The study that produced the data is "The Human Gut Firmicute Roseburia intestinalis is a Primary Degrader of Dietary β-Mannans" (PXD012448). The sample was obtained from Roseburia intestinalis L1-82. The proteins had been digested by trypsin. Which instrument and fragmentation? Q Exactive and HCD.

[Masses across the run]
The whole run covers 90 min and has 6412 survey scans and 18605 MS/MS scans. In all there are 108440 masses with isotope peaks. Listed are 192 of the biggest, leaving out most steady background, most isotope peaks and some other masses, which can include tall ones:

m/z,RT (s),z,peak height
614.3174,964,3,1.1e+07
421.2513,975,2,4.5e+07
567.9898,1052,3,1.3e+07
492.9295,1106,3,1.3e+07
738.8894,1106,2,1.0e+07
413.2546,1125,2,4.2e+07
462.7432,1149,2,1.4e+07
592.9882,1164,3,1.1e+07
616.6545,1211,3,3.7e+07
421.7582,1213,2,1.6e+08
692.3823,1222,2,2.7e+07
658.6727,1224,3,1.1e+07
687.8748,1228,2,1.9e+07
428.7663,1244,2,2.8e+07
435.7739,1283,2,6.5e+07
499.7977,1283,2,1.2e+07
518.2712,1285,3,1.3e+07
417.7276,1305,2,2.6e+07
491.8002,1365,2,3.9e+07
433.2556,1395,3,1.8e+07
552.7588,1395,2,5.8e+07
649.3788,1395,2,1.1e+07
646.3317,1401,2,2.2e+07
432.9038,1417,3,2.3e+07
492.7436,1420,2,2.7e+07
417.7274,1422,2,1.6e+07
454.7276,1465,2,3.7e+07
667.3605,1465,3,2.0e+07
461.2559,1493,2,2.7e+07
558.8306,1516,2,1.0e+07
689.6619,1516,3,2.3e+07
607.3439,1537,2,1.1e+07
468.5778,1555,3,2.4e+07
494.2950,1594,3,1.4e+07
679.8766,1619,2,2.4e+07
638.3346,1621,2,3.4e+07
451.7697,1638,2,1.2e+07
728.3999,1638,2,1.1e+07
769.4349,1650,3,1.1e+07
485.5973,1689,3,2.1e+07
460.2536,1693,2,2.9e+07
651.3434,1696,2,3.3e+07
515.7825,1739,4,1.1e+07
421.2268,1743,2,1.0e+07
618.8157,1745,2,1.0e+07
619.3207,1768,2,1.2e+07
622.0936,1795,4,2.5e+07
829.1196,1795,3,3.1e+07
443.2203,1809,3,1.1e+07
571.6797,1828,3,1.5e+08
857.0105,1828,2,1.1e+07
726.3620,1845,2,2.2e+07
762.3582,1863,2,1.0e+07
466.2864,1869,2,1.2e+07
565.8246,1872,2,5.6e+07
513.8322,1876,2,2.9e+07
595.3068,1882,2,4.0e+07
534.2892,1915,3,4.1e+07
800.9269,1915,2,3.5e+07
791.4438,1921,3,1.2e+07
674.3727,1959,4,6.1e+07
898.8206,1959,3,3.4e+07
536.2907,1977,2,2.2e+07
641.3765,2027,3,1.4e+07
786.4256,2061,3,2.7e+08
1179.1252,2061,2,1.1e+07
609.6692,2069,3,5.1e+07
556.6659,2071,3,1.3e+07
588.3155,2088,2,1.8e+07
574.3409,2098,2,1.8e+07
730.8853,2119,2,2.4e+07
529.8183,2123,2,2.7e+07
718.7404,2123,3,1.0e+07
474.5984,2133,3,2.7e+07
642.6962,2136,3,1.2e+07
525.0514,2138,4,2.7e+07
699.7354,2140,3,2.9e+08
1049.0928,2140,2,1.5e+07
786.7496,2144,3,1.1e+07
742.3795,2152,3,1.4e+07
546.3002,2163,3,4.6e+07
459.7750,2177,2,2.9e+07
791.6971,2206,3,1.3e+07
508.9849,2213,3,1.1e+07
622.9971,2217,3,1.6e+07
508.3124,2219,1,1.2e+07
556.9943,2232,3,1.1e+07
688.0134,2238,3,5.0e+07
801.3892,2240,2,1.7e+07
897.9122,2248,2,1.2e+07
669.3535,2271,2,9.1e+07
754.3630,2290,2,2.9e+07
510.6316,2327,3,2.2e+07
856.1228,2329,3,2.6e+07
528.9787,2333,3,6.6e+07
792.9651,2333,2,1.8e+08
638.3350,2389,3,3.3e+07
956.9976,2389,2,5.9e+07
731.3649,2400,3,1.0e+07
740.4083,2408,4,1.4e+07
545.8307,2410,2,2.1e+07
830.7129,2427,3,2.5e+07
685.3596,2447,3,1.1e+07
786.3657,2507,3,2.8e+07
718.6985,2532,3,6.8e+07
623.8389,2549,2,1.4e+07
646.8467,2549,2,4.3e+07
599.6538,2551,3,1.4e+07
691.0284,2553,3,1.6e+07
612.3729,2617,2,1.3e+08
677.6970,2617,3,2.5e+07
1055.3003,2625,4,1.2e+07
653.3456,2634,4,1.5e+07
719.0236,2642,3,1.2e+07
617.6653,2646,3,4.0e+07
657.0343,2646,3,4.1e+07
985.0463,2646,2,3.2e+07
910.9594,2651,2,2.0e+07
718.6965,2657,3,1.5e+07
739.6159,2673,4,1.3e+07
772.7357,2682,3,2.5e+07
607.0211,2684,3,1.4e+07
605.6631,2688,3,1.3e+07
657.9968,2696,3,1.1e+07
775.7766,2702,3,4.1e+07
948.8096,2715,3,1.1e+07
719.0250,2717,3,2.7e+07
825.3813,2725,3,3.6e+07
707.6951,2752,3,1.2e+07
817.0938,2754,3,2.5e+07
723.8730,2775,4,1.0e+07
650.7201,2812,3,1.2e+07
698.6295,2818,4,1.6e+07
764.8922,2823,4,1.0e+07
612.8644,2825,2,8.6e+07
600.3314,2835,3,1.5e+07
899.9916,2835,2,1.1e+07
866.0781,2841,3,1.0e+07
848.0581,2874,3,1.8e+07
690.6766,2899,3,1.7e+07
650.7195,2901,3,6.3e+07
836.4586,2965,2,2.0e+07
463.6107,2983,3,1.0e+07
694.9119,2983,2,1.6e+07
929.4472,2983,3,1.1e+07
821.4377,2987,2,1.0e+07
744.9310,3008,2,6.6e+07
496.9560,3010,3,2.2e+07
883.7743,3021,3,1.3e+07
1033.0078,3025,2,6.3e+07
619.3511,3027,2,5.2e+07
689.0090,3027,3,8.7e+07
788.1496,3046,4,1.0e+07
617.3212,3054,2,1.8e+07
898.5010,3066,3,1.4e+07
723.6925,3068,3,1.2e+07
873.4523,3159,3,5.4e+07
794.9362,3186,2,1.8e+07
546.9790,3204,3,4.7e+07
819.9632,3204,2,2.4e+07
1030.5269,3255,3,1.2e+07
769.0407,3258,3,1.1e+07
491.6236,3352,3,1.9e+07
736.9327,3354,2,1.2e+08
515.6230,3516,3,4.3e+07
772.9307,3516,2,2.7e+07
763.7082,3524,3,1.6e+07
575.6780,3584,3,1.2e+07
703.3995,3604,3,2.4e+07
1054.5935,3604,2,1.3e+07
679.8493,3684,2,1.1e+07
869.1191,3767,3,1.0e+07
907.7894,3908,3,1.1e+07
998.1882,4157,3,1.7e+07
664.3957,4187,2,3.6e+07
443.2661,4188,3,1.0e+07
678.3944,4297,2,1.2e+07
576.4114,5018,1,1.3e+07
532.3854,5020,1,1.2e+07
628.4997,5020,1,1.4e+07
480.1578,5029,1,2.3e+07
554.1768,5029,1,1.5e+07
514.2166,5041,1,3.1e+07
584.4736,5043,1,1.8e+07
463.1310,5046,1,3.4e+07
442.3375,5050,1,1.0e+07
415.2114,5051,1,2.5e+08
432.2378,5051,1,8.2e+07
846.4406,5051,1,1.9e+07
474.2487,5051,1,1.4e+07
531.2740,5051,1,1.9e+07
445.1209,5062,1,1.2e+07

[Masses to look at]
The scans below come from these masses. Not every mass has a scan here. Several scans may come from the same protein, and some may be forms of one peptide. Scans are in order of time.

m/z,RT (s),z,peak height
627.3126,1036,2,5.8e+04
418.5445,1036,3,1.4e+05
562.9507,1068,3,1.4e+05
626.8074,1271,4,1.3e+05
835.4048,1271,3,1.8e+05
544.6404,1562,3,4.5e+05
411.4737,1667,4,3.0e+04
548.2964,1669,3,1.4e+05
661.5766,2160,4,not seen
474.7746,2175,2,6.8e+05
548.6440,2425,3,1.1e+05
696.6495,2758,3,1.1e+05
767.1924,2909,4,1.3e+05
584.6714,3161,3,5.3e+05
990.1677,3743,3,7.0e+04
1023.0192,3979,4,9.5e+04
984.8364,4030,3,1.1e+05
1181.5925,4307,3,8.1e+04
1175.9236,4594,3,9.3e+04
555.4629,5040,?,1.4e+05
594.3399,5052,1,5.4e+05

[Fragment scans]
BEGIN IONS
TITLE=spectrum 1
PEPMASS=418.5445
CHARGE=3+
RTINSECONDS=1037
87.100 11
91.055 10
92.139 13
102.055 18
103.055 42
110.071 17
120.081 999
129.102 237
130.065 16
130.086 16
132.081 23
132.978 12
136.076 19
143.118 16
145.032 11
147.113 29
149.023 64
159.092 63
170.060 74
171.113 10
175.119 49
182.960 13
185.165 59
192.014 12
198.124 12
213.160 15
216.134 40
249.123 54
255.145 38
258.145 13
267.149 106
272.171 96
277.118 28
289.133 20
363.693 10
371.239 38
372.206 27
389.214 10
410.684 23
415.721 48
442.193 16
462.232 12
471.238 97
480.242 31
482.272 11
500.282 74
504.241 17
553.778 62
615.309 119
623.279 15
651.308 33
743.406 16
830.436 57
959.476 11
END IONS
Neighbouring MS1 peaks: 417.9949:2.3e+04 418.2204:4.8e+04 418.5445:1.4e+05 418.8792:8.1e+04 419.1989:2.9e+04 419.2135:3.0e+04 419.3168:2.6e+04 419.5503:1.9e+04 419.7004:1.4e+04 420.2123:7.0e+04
Sequence: FFESKDEVPR, 99%
From: Glucosamine-6-phosphate deaminase (nagB, C7GBK5)
Fragment matches: 175.119 (y1) | 272.171 (y2) | 371.239 (y3) | 500.282 (y4) | 615.309 (y5) | 743.406 (y6) | 372.206 (y6 2+) | 830.436 (y7) | 415.721 (y7 2+) | 959.476 (y8) | 480.242 (y8 2+) | 553.778 (y9 2+) | 442.193 (b7 2+) | 255.145 (y2-NH3) | 482.272 (y4-H2O) | 363.693 (y6-NH3 2+) | 471.238 (y8-H2O 2+) | 267.149 (a2) | 198.124 (SK-H2O internal) | 216.134 (SK internal) | 249.123 (FE-CO internal) | 277.118 (FE internal) | 102.055 (immonium E) | 120.081 (immonium F)

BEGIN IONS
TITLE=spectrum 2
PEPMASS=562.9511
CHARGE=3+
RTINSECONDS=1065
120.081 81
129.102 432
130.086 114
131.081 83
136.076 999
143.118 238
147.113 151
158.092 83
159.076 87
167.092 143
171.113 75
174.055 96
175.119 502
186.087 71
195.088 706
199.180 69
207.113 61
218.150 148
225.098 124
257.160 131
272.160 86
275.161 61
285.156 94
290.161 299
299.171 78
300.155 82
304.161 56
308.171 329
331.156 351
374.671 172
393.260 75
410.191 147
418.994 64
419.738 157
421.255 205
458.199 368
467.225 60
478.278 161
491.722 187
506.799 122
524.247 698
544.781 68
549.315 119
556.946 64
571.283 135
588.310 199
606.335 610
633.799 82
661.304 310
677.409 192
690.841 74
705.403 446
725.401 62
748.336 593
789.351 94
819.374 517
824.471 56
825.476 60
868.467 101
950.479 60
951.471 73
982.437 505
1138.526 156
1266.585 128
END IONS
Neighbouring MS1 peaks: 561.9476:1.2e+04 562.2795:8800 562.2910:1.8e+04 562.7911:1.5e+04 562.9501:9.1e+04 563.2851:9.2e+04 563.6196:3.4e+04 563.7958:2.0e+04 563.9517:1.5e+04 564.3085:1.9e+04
Sequence: HGLIGAGVYASHGYER, 99%
From: Aminopeptidase YsdC (ysdC, A0AAQ2UCN8)
Fragment matches: 175.119 (y1) | 304.161 (y2) | 467.225 (y3) | 524.247 (y4) | 661.304 (y5) | 331.156 (y5 2+) | 748.336 (y6) | 374.671 (y6 2+) | 819.374 (y7) | 410.191 (y7 2+) | 982.437 (y8) | 491.722 (y8 2+) | 1138.526 (y10) | 1266.585 (y12) | 633.799 (y12 2+) | 195.088 (b2) | 308.171 (b3) | 421.255 (b4) | 478.278 (b5) | 549.315 (b6) | 275.161 (b6 2+) | 606.335 (b7) | 705.403 (b8) | 868.467 (b9) | 158.092 (y1-NH3) | 290.161 (b3-H2O) | 167.092 (a2) | 393.260 (a4) | 677.409 (a8) | 556.946 (precursor-H2O 3+) | 131.081 (AS-CO internal) | 143.118 (GL-CO internal) | 159.076 (AS internal) | 171.113 (GL internal) | 186.087 (GAG internal) | 225.098 (SH internal) | 285.156 (GAGV internal) | 299.171 (IGAG internal) | 136.076 (immonium Y)

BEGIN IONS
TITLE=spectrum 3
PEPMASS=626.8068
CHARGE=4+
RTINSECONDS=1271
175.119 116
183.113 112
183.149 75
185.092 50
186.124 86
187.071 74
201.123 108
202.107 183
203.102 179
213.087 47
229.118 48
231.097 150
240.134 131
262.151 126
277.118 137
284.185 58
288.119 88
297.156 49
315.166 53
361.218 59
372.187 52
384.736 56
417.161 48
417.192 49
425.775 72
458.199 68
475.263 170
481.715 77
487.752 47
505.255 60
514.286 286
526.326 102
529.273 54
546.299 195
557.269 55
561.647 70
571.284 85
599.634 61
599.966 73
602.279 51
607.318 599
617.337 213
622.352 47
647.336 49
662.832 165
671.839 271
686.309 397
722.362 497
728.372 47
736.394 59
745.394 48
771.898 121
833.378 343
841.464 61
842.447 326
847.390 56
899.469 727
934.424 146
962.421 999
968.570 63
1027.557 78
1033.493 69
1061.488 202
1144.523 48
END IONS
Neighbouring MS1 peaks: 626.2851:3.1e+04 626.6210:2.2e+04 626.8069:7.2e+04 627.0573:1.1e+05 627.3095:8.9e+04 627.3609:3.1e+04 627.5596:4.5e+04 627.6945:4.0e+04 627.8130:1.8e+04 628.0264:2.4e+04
Sequence: DGERVEFEVTEGEKGPQAANVSR, 99%
From: Cold shock protein CspA (cspA, C7GAG9)
Fragment matches: 175.119 (y1) | 262.151 (y2) | 361.218 (y3) | 475.263 (y4) | 546.299 (y5) | 617.337 (y6) | 745.394 (y7) | 842.447 (y8) | 899.469 (y9) | 1027.557 (y10) | 514.286 (y10 2+) | 607.318 (y12 2+) | 671.839 (y13 2+) | 722.362 (y14 2+) | 771.898 (y15 2+) | 458.199 (b4) | 557.269 (b5) | 686.309 (b6) | 833.378 (b7) | 417.192 (b7 2+) | 962.421 (b8) | 481.715 (b8 2+) | 1061.488 (b9) | 529.273 (y5-NH3) | 728.372 (y7-NH3) | 662.832 (y13-H2O 2+) | 1144.523 (b10-H2O) | 934.424 (a8) | 1033.493 (a9) | 183.113 (VT-H2O internal) | 186.124 (KG internal) | 187.071 (GE internal) | 201.123 (VT internal) | 203.102 (TE-CO internal) | 213.087 (TE-H2O internal) | 229.118 (VE internal) | 231.097 (TE internal) | 277.118 (EF internal) | 288.119 (TEG internal) | 297.156 (PQA internal) | 315.166 (GEK internal) | 372.187 (GEKG internal) | 417.161 (TEGE internal)

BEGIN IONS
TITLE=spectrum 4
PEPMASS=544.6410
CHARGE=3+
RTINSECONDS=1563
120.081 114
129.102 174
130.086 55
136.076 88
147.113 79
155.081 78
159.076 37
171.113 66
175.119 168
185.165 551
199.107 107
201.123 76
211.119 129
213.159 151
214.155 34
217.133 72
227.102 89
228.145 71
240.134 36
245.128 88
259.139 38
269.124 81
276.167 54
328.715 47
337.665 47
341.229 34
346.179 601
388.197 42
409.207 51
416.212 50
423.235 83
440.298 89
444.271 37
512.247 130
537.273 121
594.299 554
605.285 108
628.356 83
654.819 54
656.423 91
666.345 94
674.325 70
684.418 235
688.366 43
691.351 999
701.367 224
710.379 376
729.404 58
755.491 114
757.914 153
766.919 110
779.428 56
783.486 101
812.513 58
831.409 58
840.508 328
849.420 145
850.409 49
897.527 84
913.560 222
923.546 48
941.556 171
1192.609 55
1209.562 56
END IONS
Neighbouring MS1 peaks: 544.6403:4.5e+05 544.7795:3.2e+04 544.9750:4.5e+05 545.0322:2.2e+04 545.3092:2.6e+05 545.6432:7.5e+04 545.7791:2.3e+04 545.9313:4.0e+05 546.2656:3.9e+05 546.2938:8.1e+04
Sequence: VIARPFVGTPGNFTR, 99%
From: Phosphopentomutase (deoB, C7GC93)
Fragment matches: 175.119 (y1) | 276.167 (y2) | 423.235 (y3) | 537.273 (y4) | 594.299 (y5) | 691.351 (y6) | 346.179 (y6 2+) | 849.420 (y8) | 1192.609 (y11) | 710.379 (y13 2+) | 766.919 (y14 2+) | 213.159 (b2) | 440.298 (b4) | 684.418 (b6) | 783.486 (b7) | 840.508 (b8) | 941.556 (b9) | 729.404 (b14 2+) | 259.139 (y2-NH3) | 674.325 (y6-NH3) | 337.665 (y6-NH3 2+) | 831.409 (y8-H2O) | 416.212 (y8-H2O 2+) | 666.345 (y12-NH3 2+) | 701.367 (y13-H2O 2+) | 757.914 (y14-H2O 2+) | 923.546 (b9-H2O) | 185.165 (a2) | 656.423 (a6) | 755.491 (a7) | 812.513 (a8) | 913.560 (a9) | 155.081 (PG internal) | 159.076 (GT internal) | 171.113 (TP-CO internal) | 199.107 (TP internal) | 217.133 (PF-CO internal) | 228.145 (AR internal) | 245.128 (PF internal) | 269.124 (PGN internal) | 341.229 (IAR internal) | 120.081 (immonium F)

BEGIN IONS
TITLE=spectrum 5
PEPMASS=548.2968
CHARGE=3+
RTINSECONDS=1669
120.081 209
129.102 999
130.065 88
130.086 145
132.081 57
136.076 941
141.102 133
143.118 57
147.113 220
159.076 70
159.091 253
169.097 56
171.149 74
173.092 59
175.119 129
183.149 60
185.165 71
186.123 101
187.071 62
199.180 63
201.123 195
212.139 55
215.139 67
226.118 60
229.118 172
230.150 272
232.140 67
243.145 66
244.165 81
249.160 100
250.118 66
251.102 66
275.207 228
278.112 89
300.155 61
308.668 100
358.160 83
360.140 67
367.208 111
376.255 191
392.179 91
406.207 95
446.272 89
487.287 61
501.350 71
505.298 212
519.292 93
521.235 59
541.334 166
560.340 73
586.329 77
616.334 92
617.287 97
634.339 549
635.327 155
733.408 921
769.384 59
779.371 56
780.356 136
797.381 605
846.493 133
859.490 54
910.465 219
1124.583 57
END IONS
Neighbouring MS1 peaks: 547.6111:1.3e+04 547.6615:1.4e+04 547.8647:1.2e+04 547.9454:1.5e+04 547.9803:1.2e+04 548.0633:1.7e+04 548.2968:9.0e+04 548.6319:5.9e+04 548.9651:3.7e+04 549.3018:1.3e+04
Sequence: KNYIDYIVEETKK, 99%
From: Aminopeptidase YsdC (ysdC, A0AAQ2UCN8)
Fragment matches: 147.113 (y1) | 275.207 (y2) | 376.255 (y3) | 505.298 (y4) | 634.339 (y5) | 733.408 (y6) | 367.208 (y6 2+) | 846.493 (y7) | 1124.583 (y9) | 243.145 (b2) | 406.207 (b3) | 519.292 (b4) | 797.381 (b6) | 910.465 (b7) | 129.102 (y1-H2O) | 130.086 (y1-NH3) | 487.287 (y4-H2O) | 616.334 (y5-H2O) | 308.668 (y5-H2O 2+) | 226.118 (b2-NH3) | 617.287 (b5-NH3) | 779.371 (b6-H2O) | 780.356 (b6-NH3) | 769.384 (a6) | 201.123 (ID-CO internal) | 212.139 (TK-H2O internal) | 229.118 (ID internal) | 230.150 (TK internal) | 250.118 (NY-CO internal) | 278.112 (NY internal) | 358.160 (VEE internal) | 360.140 (EET internal) | 392.179 (YID internal) | 136.076 (immonium Y)

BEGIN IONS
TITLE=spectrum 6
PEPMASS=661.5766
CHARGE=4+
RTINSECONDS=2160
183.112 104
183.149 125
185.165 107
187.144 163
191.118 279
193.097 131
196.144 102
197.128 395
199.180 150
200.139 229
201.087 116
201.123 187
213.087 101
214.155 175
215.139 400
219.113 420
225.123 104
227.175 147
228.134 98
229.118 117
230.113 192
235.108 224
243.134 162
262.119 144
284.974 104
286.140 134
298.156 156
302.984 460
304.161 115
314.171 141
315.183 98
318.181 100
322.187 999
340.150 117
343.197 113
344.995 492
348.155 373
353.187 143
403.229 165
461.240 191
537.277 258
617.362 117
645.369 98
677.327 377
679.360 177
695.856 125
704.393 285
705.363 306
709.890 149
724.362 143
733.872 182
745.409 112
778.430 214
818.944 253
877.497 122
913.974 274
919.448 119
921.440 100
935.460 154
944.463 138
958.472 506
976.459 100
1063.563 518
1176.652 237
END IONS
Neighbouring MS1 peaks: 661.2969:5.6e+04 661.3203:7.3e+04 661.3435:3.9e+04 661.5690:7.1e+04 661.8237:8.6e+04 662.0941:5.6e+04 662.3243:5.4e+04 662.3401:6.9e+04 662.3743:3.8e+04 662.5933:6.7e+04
Sequence: LGFFNIDGM[+15.9949]EIGEKEKNPAGSFAR, 60%
From: Phosphopentomutase (deoB, C7GC93), if the peptide is right
Fragment matches: 537.277 (y5) | 705.363 (y7) | 353.187 (y7 2+) | 695.856 (y13 2+) | 976.459 (y18 2+) | 318.181 (b3) | 944.463 (y18-CH4SO 2+)

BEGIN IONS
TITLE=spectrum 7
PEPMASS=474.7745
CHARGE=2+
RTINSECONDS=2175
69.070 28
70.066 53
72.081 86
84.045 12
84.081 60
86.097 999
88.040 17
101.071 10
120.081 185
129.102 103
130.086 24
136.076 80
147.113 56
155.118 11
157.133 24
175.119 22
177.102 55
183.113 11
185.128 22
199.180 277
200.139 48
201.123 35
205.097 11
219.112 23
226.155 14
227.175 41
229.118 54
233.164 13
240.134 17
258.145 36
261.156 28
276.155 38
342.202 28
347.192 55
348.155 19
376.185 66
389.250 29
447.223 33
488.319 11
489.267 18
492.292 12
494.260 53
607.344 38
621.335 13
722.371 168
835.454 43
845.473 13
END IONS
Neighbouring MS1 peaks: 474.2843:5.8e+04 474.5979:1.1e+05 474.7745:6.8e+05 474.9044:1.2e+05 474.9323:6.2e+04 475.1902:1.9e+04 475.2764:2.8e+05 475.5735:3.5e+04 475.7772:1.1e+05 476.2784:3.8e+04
Sequence: IIDIFAEK, 99%
From: Phosphopentomutase (deoB, C7GC93)
Fragment matches: 147.113 (y1) | 276.155 (y2) | 347.192 (y3) | 494.260 (y4) | 607.344 (y5) | 722.371 (y6) | 835.454 (y7) | 227.175 (b2) | 342.202 (b3) | 129.102 (y1-H2O) | 130.086 (y1-NH3) | 258.145 (y2-H2O) | 199.180 (a2) | 201.123 (ID-CO internal) | 219.112 (FA internal) | 229.118 (ID internal) | 348.155 (FAE internal) | 376.185 (DIF internal) | 447.223 (DIFA internal) | 489.267 (IDIF internal) | 84.045 (immonium E-H2O) | 84.081 (immonium K-NH3) | 86.097 (immonium L/I) | 88.040 (immonium D) | 120.081 (immonium F)

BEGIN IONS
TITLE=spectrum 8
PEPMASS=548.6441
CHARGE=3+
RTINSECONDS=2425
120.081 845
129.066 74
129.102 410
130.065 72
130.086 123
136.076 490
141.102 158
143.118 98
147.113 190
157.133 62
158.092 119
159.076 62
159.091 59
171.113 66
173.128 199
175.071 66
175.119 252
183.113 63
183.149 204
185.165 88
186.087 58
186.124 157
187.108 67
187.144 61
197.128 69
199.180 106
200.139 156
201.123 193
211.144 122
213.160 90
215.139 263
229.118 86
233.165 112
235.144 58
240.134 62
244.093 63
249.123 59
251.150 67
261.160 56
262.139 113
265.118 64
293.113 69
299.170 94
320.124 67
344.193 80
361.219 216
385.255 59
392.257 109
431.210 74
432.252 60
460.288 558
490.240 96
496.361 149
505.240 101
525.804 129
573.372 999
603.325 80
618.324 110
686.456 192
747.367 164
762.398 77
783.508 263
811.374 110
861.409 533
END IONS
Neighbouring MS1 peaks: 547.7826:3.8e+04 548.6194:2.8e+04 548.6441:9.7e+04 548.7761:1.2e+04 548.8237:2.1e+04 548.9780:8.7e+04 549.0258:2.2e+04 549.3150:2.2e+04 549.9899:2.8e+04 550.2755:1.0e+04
Sequence: [-17.0265]-QAYTMGILPIVQAKK, 50%
From: Glucosamine-6-phosphate deaminase (nagB, C7GBK5), if the peptide is right
Fragment matches: 147.113 (y1) | 573.372 (y5) | 686.456 (y6) | 783.508 (y7) | 392.257 (y7 2+) | 861.409 (b8) | 129.102 (y1-H2O) | 130.086 (y1-NH3) | 299.170 (VQA internal) | 136.076 (immonium Y)

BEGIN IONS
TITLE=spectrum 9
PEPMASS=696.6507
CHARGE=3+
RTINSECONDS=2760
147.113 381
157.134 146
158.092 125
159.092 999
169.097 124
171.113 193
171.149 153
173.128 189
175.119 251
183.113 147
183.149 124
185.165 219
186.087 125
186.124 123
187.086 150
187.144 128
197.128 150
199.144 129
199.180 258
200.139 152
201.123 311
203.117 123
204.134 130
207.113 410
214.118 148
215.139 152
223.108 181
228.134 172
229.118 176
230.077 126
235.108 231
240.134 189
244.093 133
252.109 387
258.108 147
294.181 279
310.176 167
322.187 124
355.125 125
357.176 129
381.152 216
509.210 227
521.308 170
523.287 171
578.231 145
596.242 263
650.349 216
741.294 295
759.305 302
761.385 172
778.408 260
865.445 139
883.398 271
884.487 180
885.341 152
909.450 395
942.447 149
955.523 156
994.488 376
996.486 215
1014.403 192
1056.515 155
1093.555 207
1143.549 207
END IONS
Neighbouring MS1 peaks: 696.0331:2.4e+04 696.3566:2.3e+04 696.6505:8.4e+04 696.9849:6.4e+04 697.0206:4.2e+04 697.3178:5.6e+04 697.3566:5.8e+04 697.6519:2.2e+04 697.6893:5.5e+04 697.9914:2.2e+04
Sequence: NHEQSYWSFMQENLFK, 99%
From: Glucosamine-6-phosphate deaminase (nagB, C7GBK5)
Fragment matches: 147.113 (y1) | 294.181 (y2) | 204.134 (y3 2+) | 521.308 (y4) | 650.349 (y5) | 778.408 (y6) | 909.450 (y7) | 1056.515 (y8) | 1143.549 (y9) | 252.109 (b2) | 381.152 (b3) | 509.210 (b4) | 596.242 (b5) | 759.305 (b6) | 761.385 (y6-NH3) | 578.231 (b5-H2O) | 741.294 (b6-H2O) | 1014.403 (b8-H2O) | 200.139 (NL-CO internal) | 207.113 (SF-CO internal) | 228.134 (NL internal) | 235.108 (SF internal) | 244.093 (EN internal) | 258.108 (EQ internal) | 357.176 (ENL internal) | 159.092 (immonium W)
Probably co-isolated: KPLEFSYEVLDNMAAAYK (3+), giving 310.176 (y2) | 523.287 (y5) | 865.445 (b7) | 883.398 (y8) | 994.488 (b8) | 996.486 (y9) | 1093.555 (b9)

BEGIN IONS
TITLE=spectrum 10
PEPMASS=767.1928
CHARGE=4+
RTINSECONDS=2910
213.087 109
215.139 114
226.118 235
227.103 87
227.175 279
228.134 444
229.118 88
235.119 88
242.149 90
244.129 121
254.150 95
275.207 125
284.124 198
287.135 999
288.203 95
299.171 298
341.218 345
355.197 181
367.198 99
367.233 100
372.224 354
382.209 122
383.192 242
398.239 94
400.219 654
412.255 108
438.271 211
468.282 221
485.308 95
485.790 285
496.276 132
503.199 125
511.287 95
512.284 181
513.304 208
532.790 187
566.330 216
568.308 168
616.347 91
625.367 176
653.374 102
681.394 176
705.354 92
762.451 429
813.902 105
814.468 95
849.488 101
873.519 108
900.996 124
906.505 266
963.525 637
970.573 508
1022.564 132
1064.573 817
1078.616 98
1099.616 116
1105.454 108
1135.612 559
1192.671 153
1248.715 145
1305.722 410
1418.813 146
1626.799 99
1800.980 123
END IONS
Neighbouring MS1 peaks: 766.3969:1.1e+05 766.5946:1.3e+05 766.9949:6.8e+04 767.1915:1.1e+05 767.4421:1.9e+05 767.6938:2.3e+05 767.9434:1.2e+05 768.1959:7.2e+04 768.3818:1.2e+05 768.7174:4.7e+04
Sequence: TANLILGQVNLKPDAVLGLATGGSPVGAYKK, 99%
From: Glucosamine-6-phosphate deaminase (nagB, C7GBK5)
Fragment matches: 275.207 (y2) | 438.271 (y3) | 566.330 (y5) | 762.451 (y7) | 849.488 (y8) | 906.505 (y9) | 963.525 (y10) | 1064.573 (y11) | 532.790 (y11 2+) | 1135.612 (y12) | 568.308 (y12 2+) | 1305.722 (y14) | 1800.980 (y19) | 900.996 (y19 2+) | 681.394 (y21 3+) | 1078.616 (y22 2+) | 287.135 (b3) | 400.219 (b4) | 513.304 (b5) | 382.209 (b4-H2O) | 383.192 (b4-NH3) | 496.276 (b5-NH3) | 1192.671 (b25-NH3 2+) | 372.224 (a4) | 485.308 (a5) | 213.087 (PD internal) | 227.175 (LI internal) | 228.134 (NL internal) | 242.149 (GLA internal) | 254.150 (PVG internal) | 284.124 (PDA internal) | 299.171 (ANL internal) | 341.218 (NLI internal) | 398.239 (LGQV internal) | 412.255 (ANLI internal) | 616.347 (PVGAYK internal)

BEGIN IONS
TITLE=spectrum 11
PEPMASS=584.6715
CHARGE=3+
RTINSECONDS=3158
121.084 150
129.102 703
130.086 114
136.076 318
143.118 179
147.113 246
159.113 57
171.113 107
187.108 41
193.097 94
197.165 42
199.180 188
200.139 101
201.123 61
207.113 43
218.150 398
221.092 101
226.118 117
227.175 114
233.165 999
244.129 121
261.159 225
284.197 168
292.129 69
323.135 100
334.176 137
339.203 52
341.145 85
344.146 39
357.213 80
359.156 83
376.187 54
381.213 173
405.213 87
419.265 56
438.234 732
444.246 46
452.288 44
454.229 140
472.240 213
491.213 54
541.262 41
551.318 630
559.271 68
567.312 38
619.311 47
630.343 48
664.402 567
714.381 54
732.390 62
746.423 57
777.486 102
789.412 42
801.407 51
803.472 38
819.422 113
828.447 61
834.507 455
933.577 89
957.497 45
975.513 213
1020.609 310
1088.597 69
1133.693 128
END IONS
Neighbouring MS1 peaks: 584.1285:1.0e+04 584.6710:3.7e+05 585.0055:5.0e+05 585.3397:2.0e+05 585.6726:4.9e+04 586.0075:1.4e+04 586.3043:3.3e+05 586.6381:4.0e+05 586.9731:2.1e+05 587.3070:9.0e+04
Sequence: FLDDKLSVGILLGYAK, 99%
From: Aminopeptidase YsdC (ysdC, A0AAQ2UCN8)
Fragment matches: 147.113 (y1) | 218.150 (y2) | 381.213 (y3) | 438.234 (y4) | 551.318 (y5) | 664.402 (y6) | 777.486 (y7) | 834.507 (y8) | 933.577 (y9) | 1020.609 (y10) | 1133.693 (y11) | 746.423 (y14 2+) | 261.159 (b2) | 376.187 (b3) | 491.213 (b4) | 619.311 (b5) | 732.390 (b6) | 819.422 (b7) | 975.513 (b9) | 1088.597 (b10) | 129.102 (y1-H2O) | 130.086 (y1-NH3) | 200.139 (y2-H2O) | 201.123 (y2-NH3) | 714.381 (b6-H2O) | 801.407 (b7-H2O) | 957.497 (b9-H2O) | 233.165 (a2) | 143.118 (GI-CO internal) | 159.113 (SV-CO internal) | 171.113 (GI internal) | 187.108 (SV internal) | 193.097 (GY-CO internal) | 199.180 (IL-CO internal) | 221.092 (GY internal) | 227.175 (IL internal) | 244.129 (DK internal) | 284.197 (GIL internal) | 292.129 (GYA internal) | 334.176 (LGY internal) | 344.146 (LDD internal) | 357.213 (DKL internal) | 359.156 (DDK internal) | 405.213 (LGYA internal) | 444.246 (DKLS internal) | 472.240 (LDDK internal) | 136.076 (immonium Y)

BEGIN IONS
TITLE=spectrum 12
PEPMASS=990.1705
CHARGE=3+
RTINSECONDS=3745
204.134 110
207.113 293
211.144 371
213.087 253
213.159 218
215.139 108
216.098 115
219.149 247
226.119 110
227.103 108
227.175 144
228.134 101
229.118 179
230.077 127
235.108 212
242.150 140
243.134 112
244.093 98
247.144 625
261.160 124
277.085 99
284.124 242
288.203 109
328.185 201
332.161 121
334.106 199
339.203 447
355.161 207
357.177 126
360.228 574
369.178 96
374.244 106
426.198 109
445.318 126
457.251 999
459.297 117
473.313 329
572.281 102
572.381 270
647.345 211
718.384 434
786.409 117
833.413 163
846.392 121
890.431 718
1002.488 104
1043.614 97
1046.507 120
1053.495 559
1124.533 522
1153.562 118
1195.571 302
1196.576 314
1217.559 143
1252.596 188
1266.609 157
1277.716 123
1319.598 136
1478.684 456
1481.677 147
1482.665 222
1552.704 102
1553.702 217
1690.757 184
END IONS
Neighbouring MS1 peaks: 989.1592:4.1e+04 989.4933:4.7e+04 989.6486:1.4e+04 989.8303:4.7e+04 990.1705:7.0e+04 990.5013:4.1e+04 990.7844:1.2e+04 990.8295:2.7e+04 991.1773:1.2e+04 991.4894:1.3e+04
Sequence: VFLIVLDSVGIGEM[+15.9949]PDAAAYGDAGSNTIR as its M+1 isotope, 99%
From: Phosphopentomutase (deoB, C7GC93)
Fragment matches: 288.203 (y2) | 647.345 (y6) | 718.384 (y7) | 833.413 (y8) | 890.431 (y9) | 1053.495 (y10) | 1124.533 (y11) | 1195.571 (y12) | 1266.609 (y13) | 1478.684 (y15) | 247.144 (b2) | 360.228 (b3) | 473.313 (b4) | 572.381 (b5) | 1043.614 (b10) | 1690.757 (y17-CH4SO) | 219.149 (a2) | 445.318 (a4) | 207.113 (AY-CO internal) | 213.087 (PD internal) | 213.159 (IV internal) | 215.139 (TI internal) | 216.098 (NT internal) | 227.175 (LI internal) | 228.134 (GIG internal) | 229.118 (LD internal) | 235.108 (AY internal) | 244.093 (GDA internal) | 261.160 (FL internal) | 277.085 (EM[+15.9949] internal) | 284.124 (PDA internal) | 328.185 (VLD internal) | 334.106 (GEM[+15.9949] internal) | 355.161 (PDAA internal) | 357.177 (GIGE internal) | 374.244 (FLI internal) | 426.198 (PDAAA internal) | 1196.576 (y12 iso1)

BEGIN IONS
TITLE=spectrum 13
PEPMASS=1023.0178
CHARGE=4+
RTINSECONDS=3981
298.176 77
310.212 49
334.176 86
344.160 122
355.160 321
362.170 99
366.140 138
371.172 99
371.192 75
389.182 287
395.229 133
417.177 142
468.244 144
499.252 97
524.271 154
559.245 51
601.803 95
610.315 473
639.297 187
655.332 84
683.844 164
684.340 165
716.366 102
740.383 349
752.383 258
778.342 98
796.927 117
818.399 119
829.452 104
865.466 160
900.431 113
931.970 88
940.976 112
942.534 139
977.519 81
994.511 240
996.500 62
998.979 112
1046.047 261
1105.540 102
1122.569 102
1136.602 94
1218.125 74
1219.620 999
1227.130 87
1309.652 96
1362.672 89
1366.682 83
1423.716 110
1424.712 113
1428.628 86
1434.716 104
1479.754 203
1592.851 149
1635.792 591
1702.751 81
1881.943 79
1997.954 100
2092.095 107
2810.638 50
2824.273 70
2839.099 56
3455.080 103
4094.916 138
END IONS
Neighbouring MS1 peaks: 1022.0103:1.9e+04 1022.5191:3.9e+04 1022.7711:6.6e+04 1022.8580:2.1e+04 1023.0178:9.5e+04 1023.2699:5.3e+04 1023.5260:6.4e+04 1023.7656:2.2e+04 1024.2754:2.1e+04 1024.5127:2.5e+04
Sequence: GKDTTIGHWEIAGIISNSPLPTYPDGFPQEILDEFTK as its M+2 isotope, 90%
From: Phosphopentomutase (deoB, C7GC93)
Fragment matches: 395.229 (y3) | 524.271 (y4) | 639.297 (y5) | 752.383 (y6) | 865.466 (y7) | 994.511 (y8) | 1122.569 (y9) | 1219.620 (y10) | 610.315 (y10 2+) | 1423.716 (y12) | 1635.792 (y14) | 818.399 (y14 2+) | 998.979 (y17 2+) | 996.500 (b9) | 1309.652 (b12) | 655.332 (b12 2+) | 1366.682 (b13) | 683.844 (b13 2+) | 1479.754 (b14) | 740.383 (b14 2+) | 1592.851 (b15) | 796.927 (b15 2+) | 940.976 (b18 2+) | 1046.047 (b20 2+) | 1434.716 (b27 2+) | 1105.540 (y9-NH3) | 601.803 (y10-NH3 2+) | 931.970 (b18-H2O 2+) | 1218.125 (b23-NH3 2+) | 298.176 (SPL internal) | 344.160 (PTY-H2O internal) | 355.160 (PQE internal) | 362.170 (PTY internal) | 371.192 (QEI internal) | 417.177 (PDGF internal) | 468.244 (PQEI internal) | 684.340 (b13 2+ iso1) | 1424.712 (y12 iso1)

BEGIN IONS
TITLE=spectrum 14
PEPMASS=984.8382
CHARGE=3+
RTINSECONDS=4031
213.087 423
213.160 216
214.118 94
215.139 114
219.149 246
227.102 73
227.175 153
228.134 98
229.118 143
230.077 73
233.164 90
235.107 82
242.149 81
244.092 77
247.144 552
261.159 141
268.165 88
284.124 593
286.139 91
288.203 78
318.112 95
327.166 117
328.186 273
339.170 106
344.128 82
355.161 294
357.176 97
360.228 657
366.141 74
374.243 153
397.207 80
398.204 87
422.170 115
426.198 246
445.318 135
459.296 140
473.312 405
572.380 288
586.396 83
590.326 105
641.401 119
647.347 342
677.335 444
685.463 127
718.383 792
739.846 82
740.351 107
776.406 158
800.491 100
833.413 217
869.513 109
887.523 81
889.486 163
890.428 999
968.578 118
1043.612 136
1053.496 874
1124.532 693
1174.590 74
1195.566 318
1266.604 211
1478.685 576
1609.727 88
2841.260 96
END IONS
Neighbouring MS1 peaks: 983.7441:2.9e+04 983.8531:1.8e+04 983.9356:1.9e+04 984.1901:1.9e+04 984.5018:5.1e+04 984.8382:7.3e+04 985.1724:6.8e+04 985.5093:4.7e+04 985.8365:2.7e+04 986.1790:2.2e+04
Sequence: VFLIVLDSVGIGEMPDAAAYGDAGSNTIR as its M+1 isotope, 99%
From: Phosphopentomutase (deoB, C7GC93)
Fragment matches: 288.203 (y2) | 590.326 (y5) | 647.347 (y6) | 718.383 (y7) | 833.413 (y8) | 890.428 (y9) | 1053.496 (y10) | 1124.532 (y11) | 1195.566 (y12) | 1266.604 (y13) | 1478.685 (y15) | 739.846 (y15 2+) | 1609.727 (y16) | 247.144 (b2) | 360.228 (b3) | 473.312 (b4) | 572.380 (b5) | 685.463 (b6) | 800.491 (b7) | 887.523 (b8) | 1043.612 (b10) | 869.513 (b8-H2O) | 968.578 (b9-H2O) | 219.149 (a2) | 445.318 (a4) | 213.087 (PD internal) | 213.160 (IV internal) | 214.118 (AAA internal) | 215.139 (TI internal) | 227.175 (LI internal) | 228.134 (GIG internal) | 229.118 (LD internal) | 233.164 (FL-CO internal) | 235.107 (AY internal) | 244.092 (GDA internal) | 261.159 (FL internal) | 284.124 (PDA internal) | 318.112 (GEM internal) | 328.186 (VLD internal) | 344.128 (MPD internal) | 355.161 (PDAA internal) | 357.176 (GIGE internal) | 374.243 (FLI internal) | 426.198 (PDAAA internal) | 740.351 (y15 2+ iso1)

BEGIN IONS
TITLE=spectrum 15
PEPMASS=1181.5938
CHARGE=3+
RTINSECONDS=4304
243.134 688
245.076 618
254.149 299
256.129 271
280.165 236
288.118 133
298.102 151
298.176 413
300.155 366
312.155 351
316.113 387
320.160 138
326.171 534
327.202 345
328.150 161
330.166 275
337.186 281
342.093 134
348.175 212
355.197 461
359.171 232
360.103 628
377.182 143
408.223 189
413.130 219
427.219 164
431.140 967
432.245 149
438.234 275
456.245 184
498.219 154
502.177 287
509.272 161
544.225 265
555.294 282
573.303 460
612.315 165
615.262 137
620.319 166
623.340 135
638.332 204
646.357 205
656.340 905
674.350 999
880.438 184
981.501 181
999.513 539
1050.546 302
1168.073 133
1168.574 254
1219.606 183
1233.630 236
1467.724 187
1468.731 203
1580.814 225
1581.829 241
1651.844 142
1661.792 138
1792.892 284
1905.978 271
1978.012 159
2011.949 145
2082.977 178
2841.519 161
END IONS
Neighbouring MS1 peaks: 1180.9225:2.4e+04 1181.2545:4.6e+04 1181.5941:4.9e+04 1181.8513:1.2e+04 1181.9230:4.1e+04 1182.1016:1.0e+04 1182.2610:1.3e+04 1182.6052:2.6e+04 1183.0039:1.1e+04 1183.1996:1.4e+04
Sequence: AFTGPVTPEVPASILQM[+15.9949]HPDFTLIADEDALSEI as its M+2 isotope, 90%
From: Glucosamine-6-phosphate deaminase (nagB, C7GBK5)
Fragment matches: 348.175 (y3) | 320.160 (b3) | 377.182 (b4) | 573.303 (b6) | 674.350 (b7) | 999.513 (b10) | 1233.630 (b23 2+) | 243.134 (y2-H2O) | 330.166 (y3-H2O) | 359.171 (b4-H2O) | 555.294 (b6-H2O) | 656.340 (b7-H2O) | 981.501 (b10-H2O) | 1168.073 (b22-H2O 2+) | 1168.574 (b22-NH3 2+) | 646.357 (a7) | 254.149 (GPV internal) | 256.129 (TGP internal) | 280.165 (PVT-H2O internal) | 298.102 (ADE-H2O internal) | 298.176 (PVT internal) | 300.155 (IAD internal) | 316.113 (ADE internal) | 326.171 (PEV internal) | 328.150 (TPE internal) | 342.093 (DED-H2O internal) | 355.197 (TGPV internal) | 360.103 (DED internal) | 427.219 (VTPE internal) | 431.140 (ADED internal) | 623.340 (PVTPEV internal)

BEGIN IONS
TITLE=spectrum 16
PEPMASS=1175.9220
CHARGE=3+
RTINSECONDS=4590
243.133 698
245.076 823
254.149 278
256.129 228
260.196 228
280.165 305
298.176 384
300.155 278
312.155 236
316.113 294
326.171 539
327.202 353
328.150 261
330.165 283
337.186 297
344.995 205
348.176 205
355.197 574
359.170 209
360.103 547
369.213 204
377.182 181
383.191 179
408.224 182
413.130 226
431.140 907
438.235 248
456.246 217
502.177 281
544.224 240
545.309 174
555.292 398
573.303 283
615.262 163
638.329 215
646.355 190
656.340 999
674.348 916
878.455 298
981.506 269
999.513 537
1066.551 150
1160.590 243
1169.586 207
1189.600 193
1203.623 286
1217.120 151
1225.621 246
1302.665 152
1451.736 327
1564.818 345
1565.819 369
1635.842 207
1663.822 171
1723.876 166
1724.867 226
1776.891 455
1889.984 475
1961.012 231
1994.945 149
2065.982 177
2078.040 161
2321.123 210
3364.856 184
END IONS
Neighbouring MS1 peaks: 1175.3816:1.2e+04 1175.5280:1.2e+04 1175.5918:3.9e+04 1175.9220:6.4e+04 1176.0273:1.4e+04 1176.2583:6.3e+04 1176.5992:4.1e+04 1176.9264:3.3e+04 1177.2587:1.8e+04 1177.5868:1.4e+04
Sequence: AFTGPVTPEVPASILQMHPDFTLIADEDALSEI as its M+1 isotope, 55%
From: Glucosamine-6-phosphate deaminase (nagB, C7GBK5), if the peptide is right
Fragment matches: 348.176 (y3) | 377.182 (b4) | 573.303 (b6) | 674.348 (b7) | 999.513 (b10) | 1225.621 (b23 2+) | 243.133 (y2-H2O) | 330.165 (y3-H2O) | 359.170 (b4-H2O) | 555.292 (b6-H2O) | 656.340 (b7-H2O) | 981.506 (b10-H2O) | 1217.120 (b23-NH3 2+) | 545.309 (a6) | 646.355 (a7) | 1169.586 (precursor-H2O 3+) | 254.149 (GPV internal) | 256.129 (TGP internal) | 280.165 (PVT-H2O internal) | 298.176 (PVT internal) | 300.155 (IAD internal) | 316.113 (ADE internal) | 326.171 (PEV internal) | 328.150 (TPE internal) | 355.197 (TGPV internal) | 360.103 (DED internal) | 369.213 (PASI internal) | 431.140 (ADED internal)

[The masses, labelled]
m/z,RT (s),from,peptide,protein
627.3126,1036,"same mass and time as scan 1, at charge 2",FFESKDEVPR,nagB
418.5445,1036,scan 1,FFESKDEVPR,nagB
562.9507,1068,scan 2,HGLIGAGVYASHGYER,ysdC
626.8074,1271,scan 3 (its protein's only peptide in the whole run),DGERVEFEVTEGEKGPQAANVSR,cspA (rests on one peptide)
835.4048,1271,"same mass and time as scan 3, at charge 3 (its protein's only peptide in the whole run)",DGERVEFEVTEGEKGPQAANVSR,cspA (rests on one peptide)
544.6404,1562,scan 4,VIARPFVGTPGNFTR,deoB
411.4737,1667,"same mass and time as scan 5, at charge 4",KNYIDYIVEETKK,ysdC
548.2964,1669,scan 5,KNYIDYIVEETKK,ysdC
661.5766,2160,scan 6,LGFFNIDGM[+15.9949]EIGEKEKNPAGSFAR (uncertain),"deoB, if the peptide is right"
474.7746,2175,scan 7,IIDIFAEK,deoB
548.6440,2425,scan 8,[-17.0265]-QAYTMGILPIVQAKK (uncertain),"nagB, if the peptide is right"
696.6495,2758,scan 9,NHEQSYWSFMQENLFK,nagB
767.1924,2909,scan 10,TANLILGQVNLKPDAVLGLATGGSPVGAYKK,nagB
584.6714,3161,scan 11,FLDDKLSVGILLGYAK,ysdC
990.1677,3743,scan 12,VFLIVLDSVGIGEM[+15.9949]PDAAAYGDAGSNTIR as its M+1 isotope,deoB
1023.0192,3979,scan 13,GKDTTIGHWEIAGIISNSPLPTYPDGFPQEILDEFTK as its M+2 isotope,deoB
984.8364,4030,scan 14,VFLIVLDSVGIGEMPDAAAYGDAGSNTIR as its M+1 isotope,deoB
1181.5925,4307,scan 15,AFTGPVTPEVPASILQM[+15.9949]HPDFTLIADEDALSEI as its M+2 isotope,nagB
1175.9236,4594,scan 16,AFTGPVTPEVPASILQMHPDFTLIADEDALSEI as its M+1 isotope (uncertain),"nagB, if the peptide is right"
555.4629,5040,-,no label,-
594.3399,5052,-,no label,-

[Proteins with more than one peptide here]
- Scans 1, 9, 10 and 15: 4 peptides of Glucosamine-6-phosphate deaminase (nagB, C7GBK5). These scans cover residues 28-58, 87-102, 180-189 and 221-253 of its 253 residues. Scans 8 and 16 may belong here too.
- Scans 2, 5 and 11: 3 peptides of Aminopeptidase YsdC (ysdC, A0AAQ2UCN8). These scans cover residues 4-16, 186-201 and 312-327 of its 345 residues.
- Scans 4, 7, 12, 13 and 14: 4 peptides of Phosphopentomutase (deoB, C7GC93). These scans cover residues 4-32, 78-114, 189-203 and 236-243 of its 385 residues. Scan 6 may belong here too.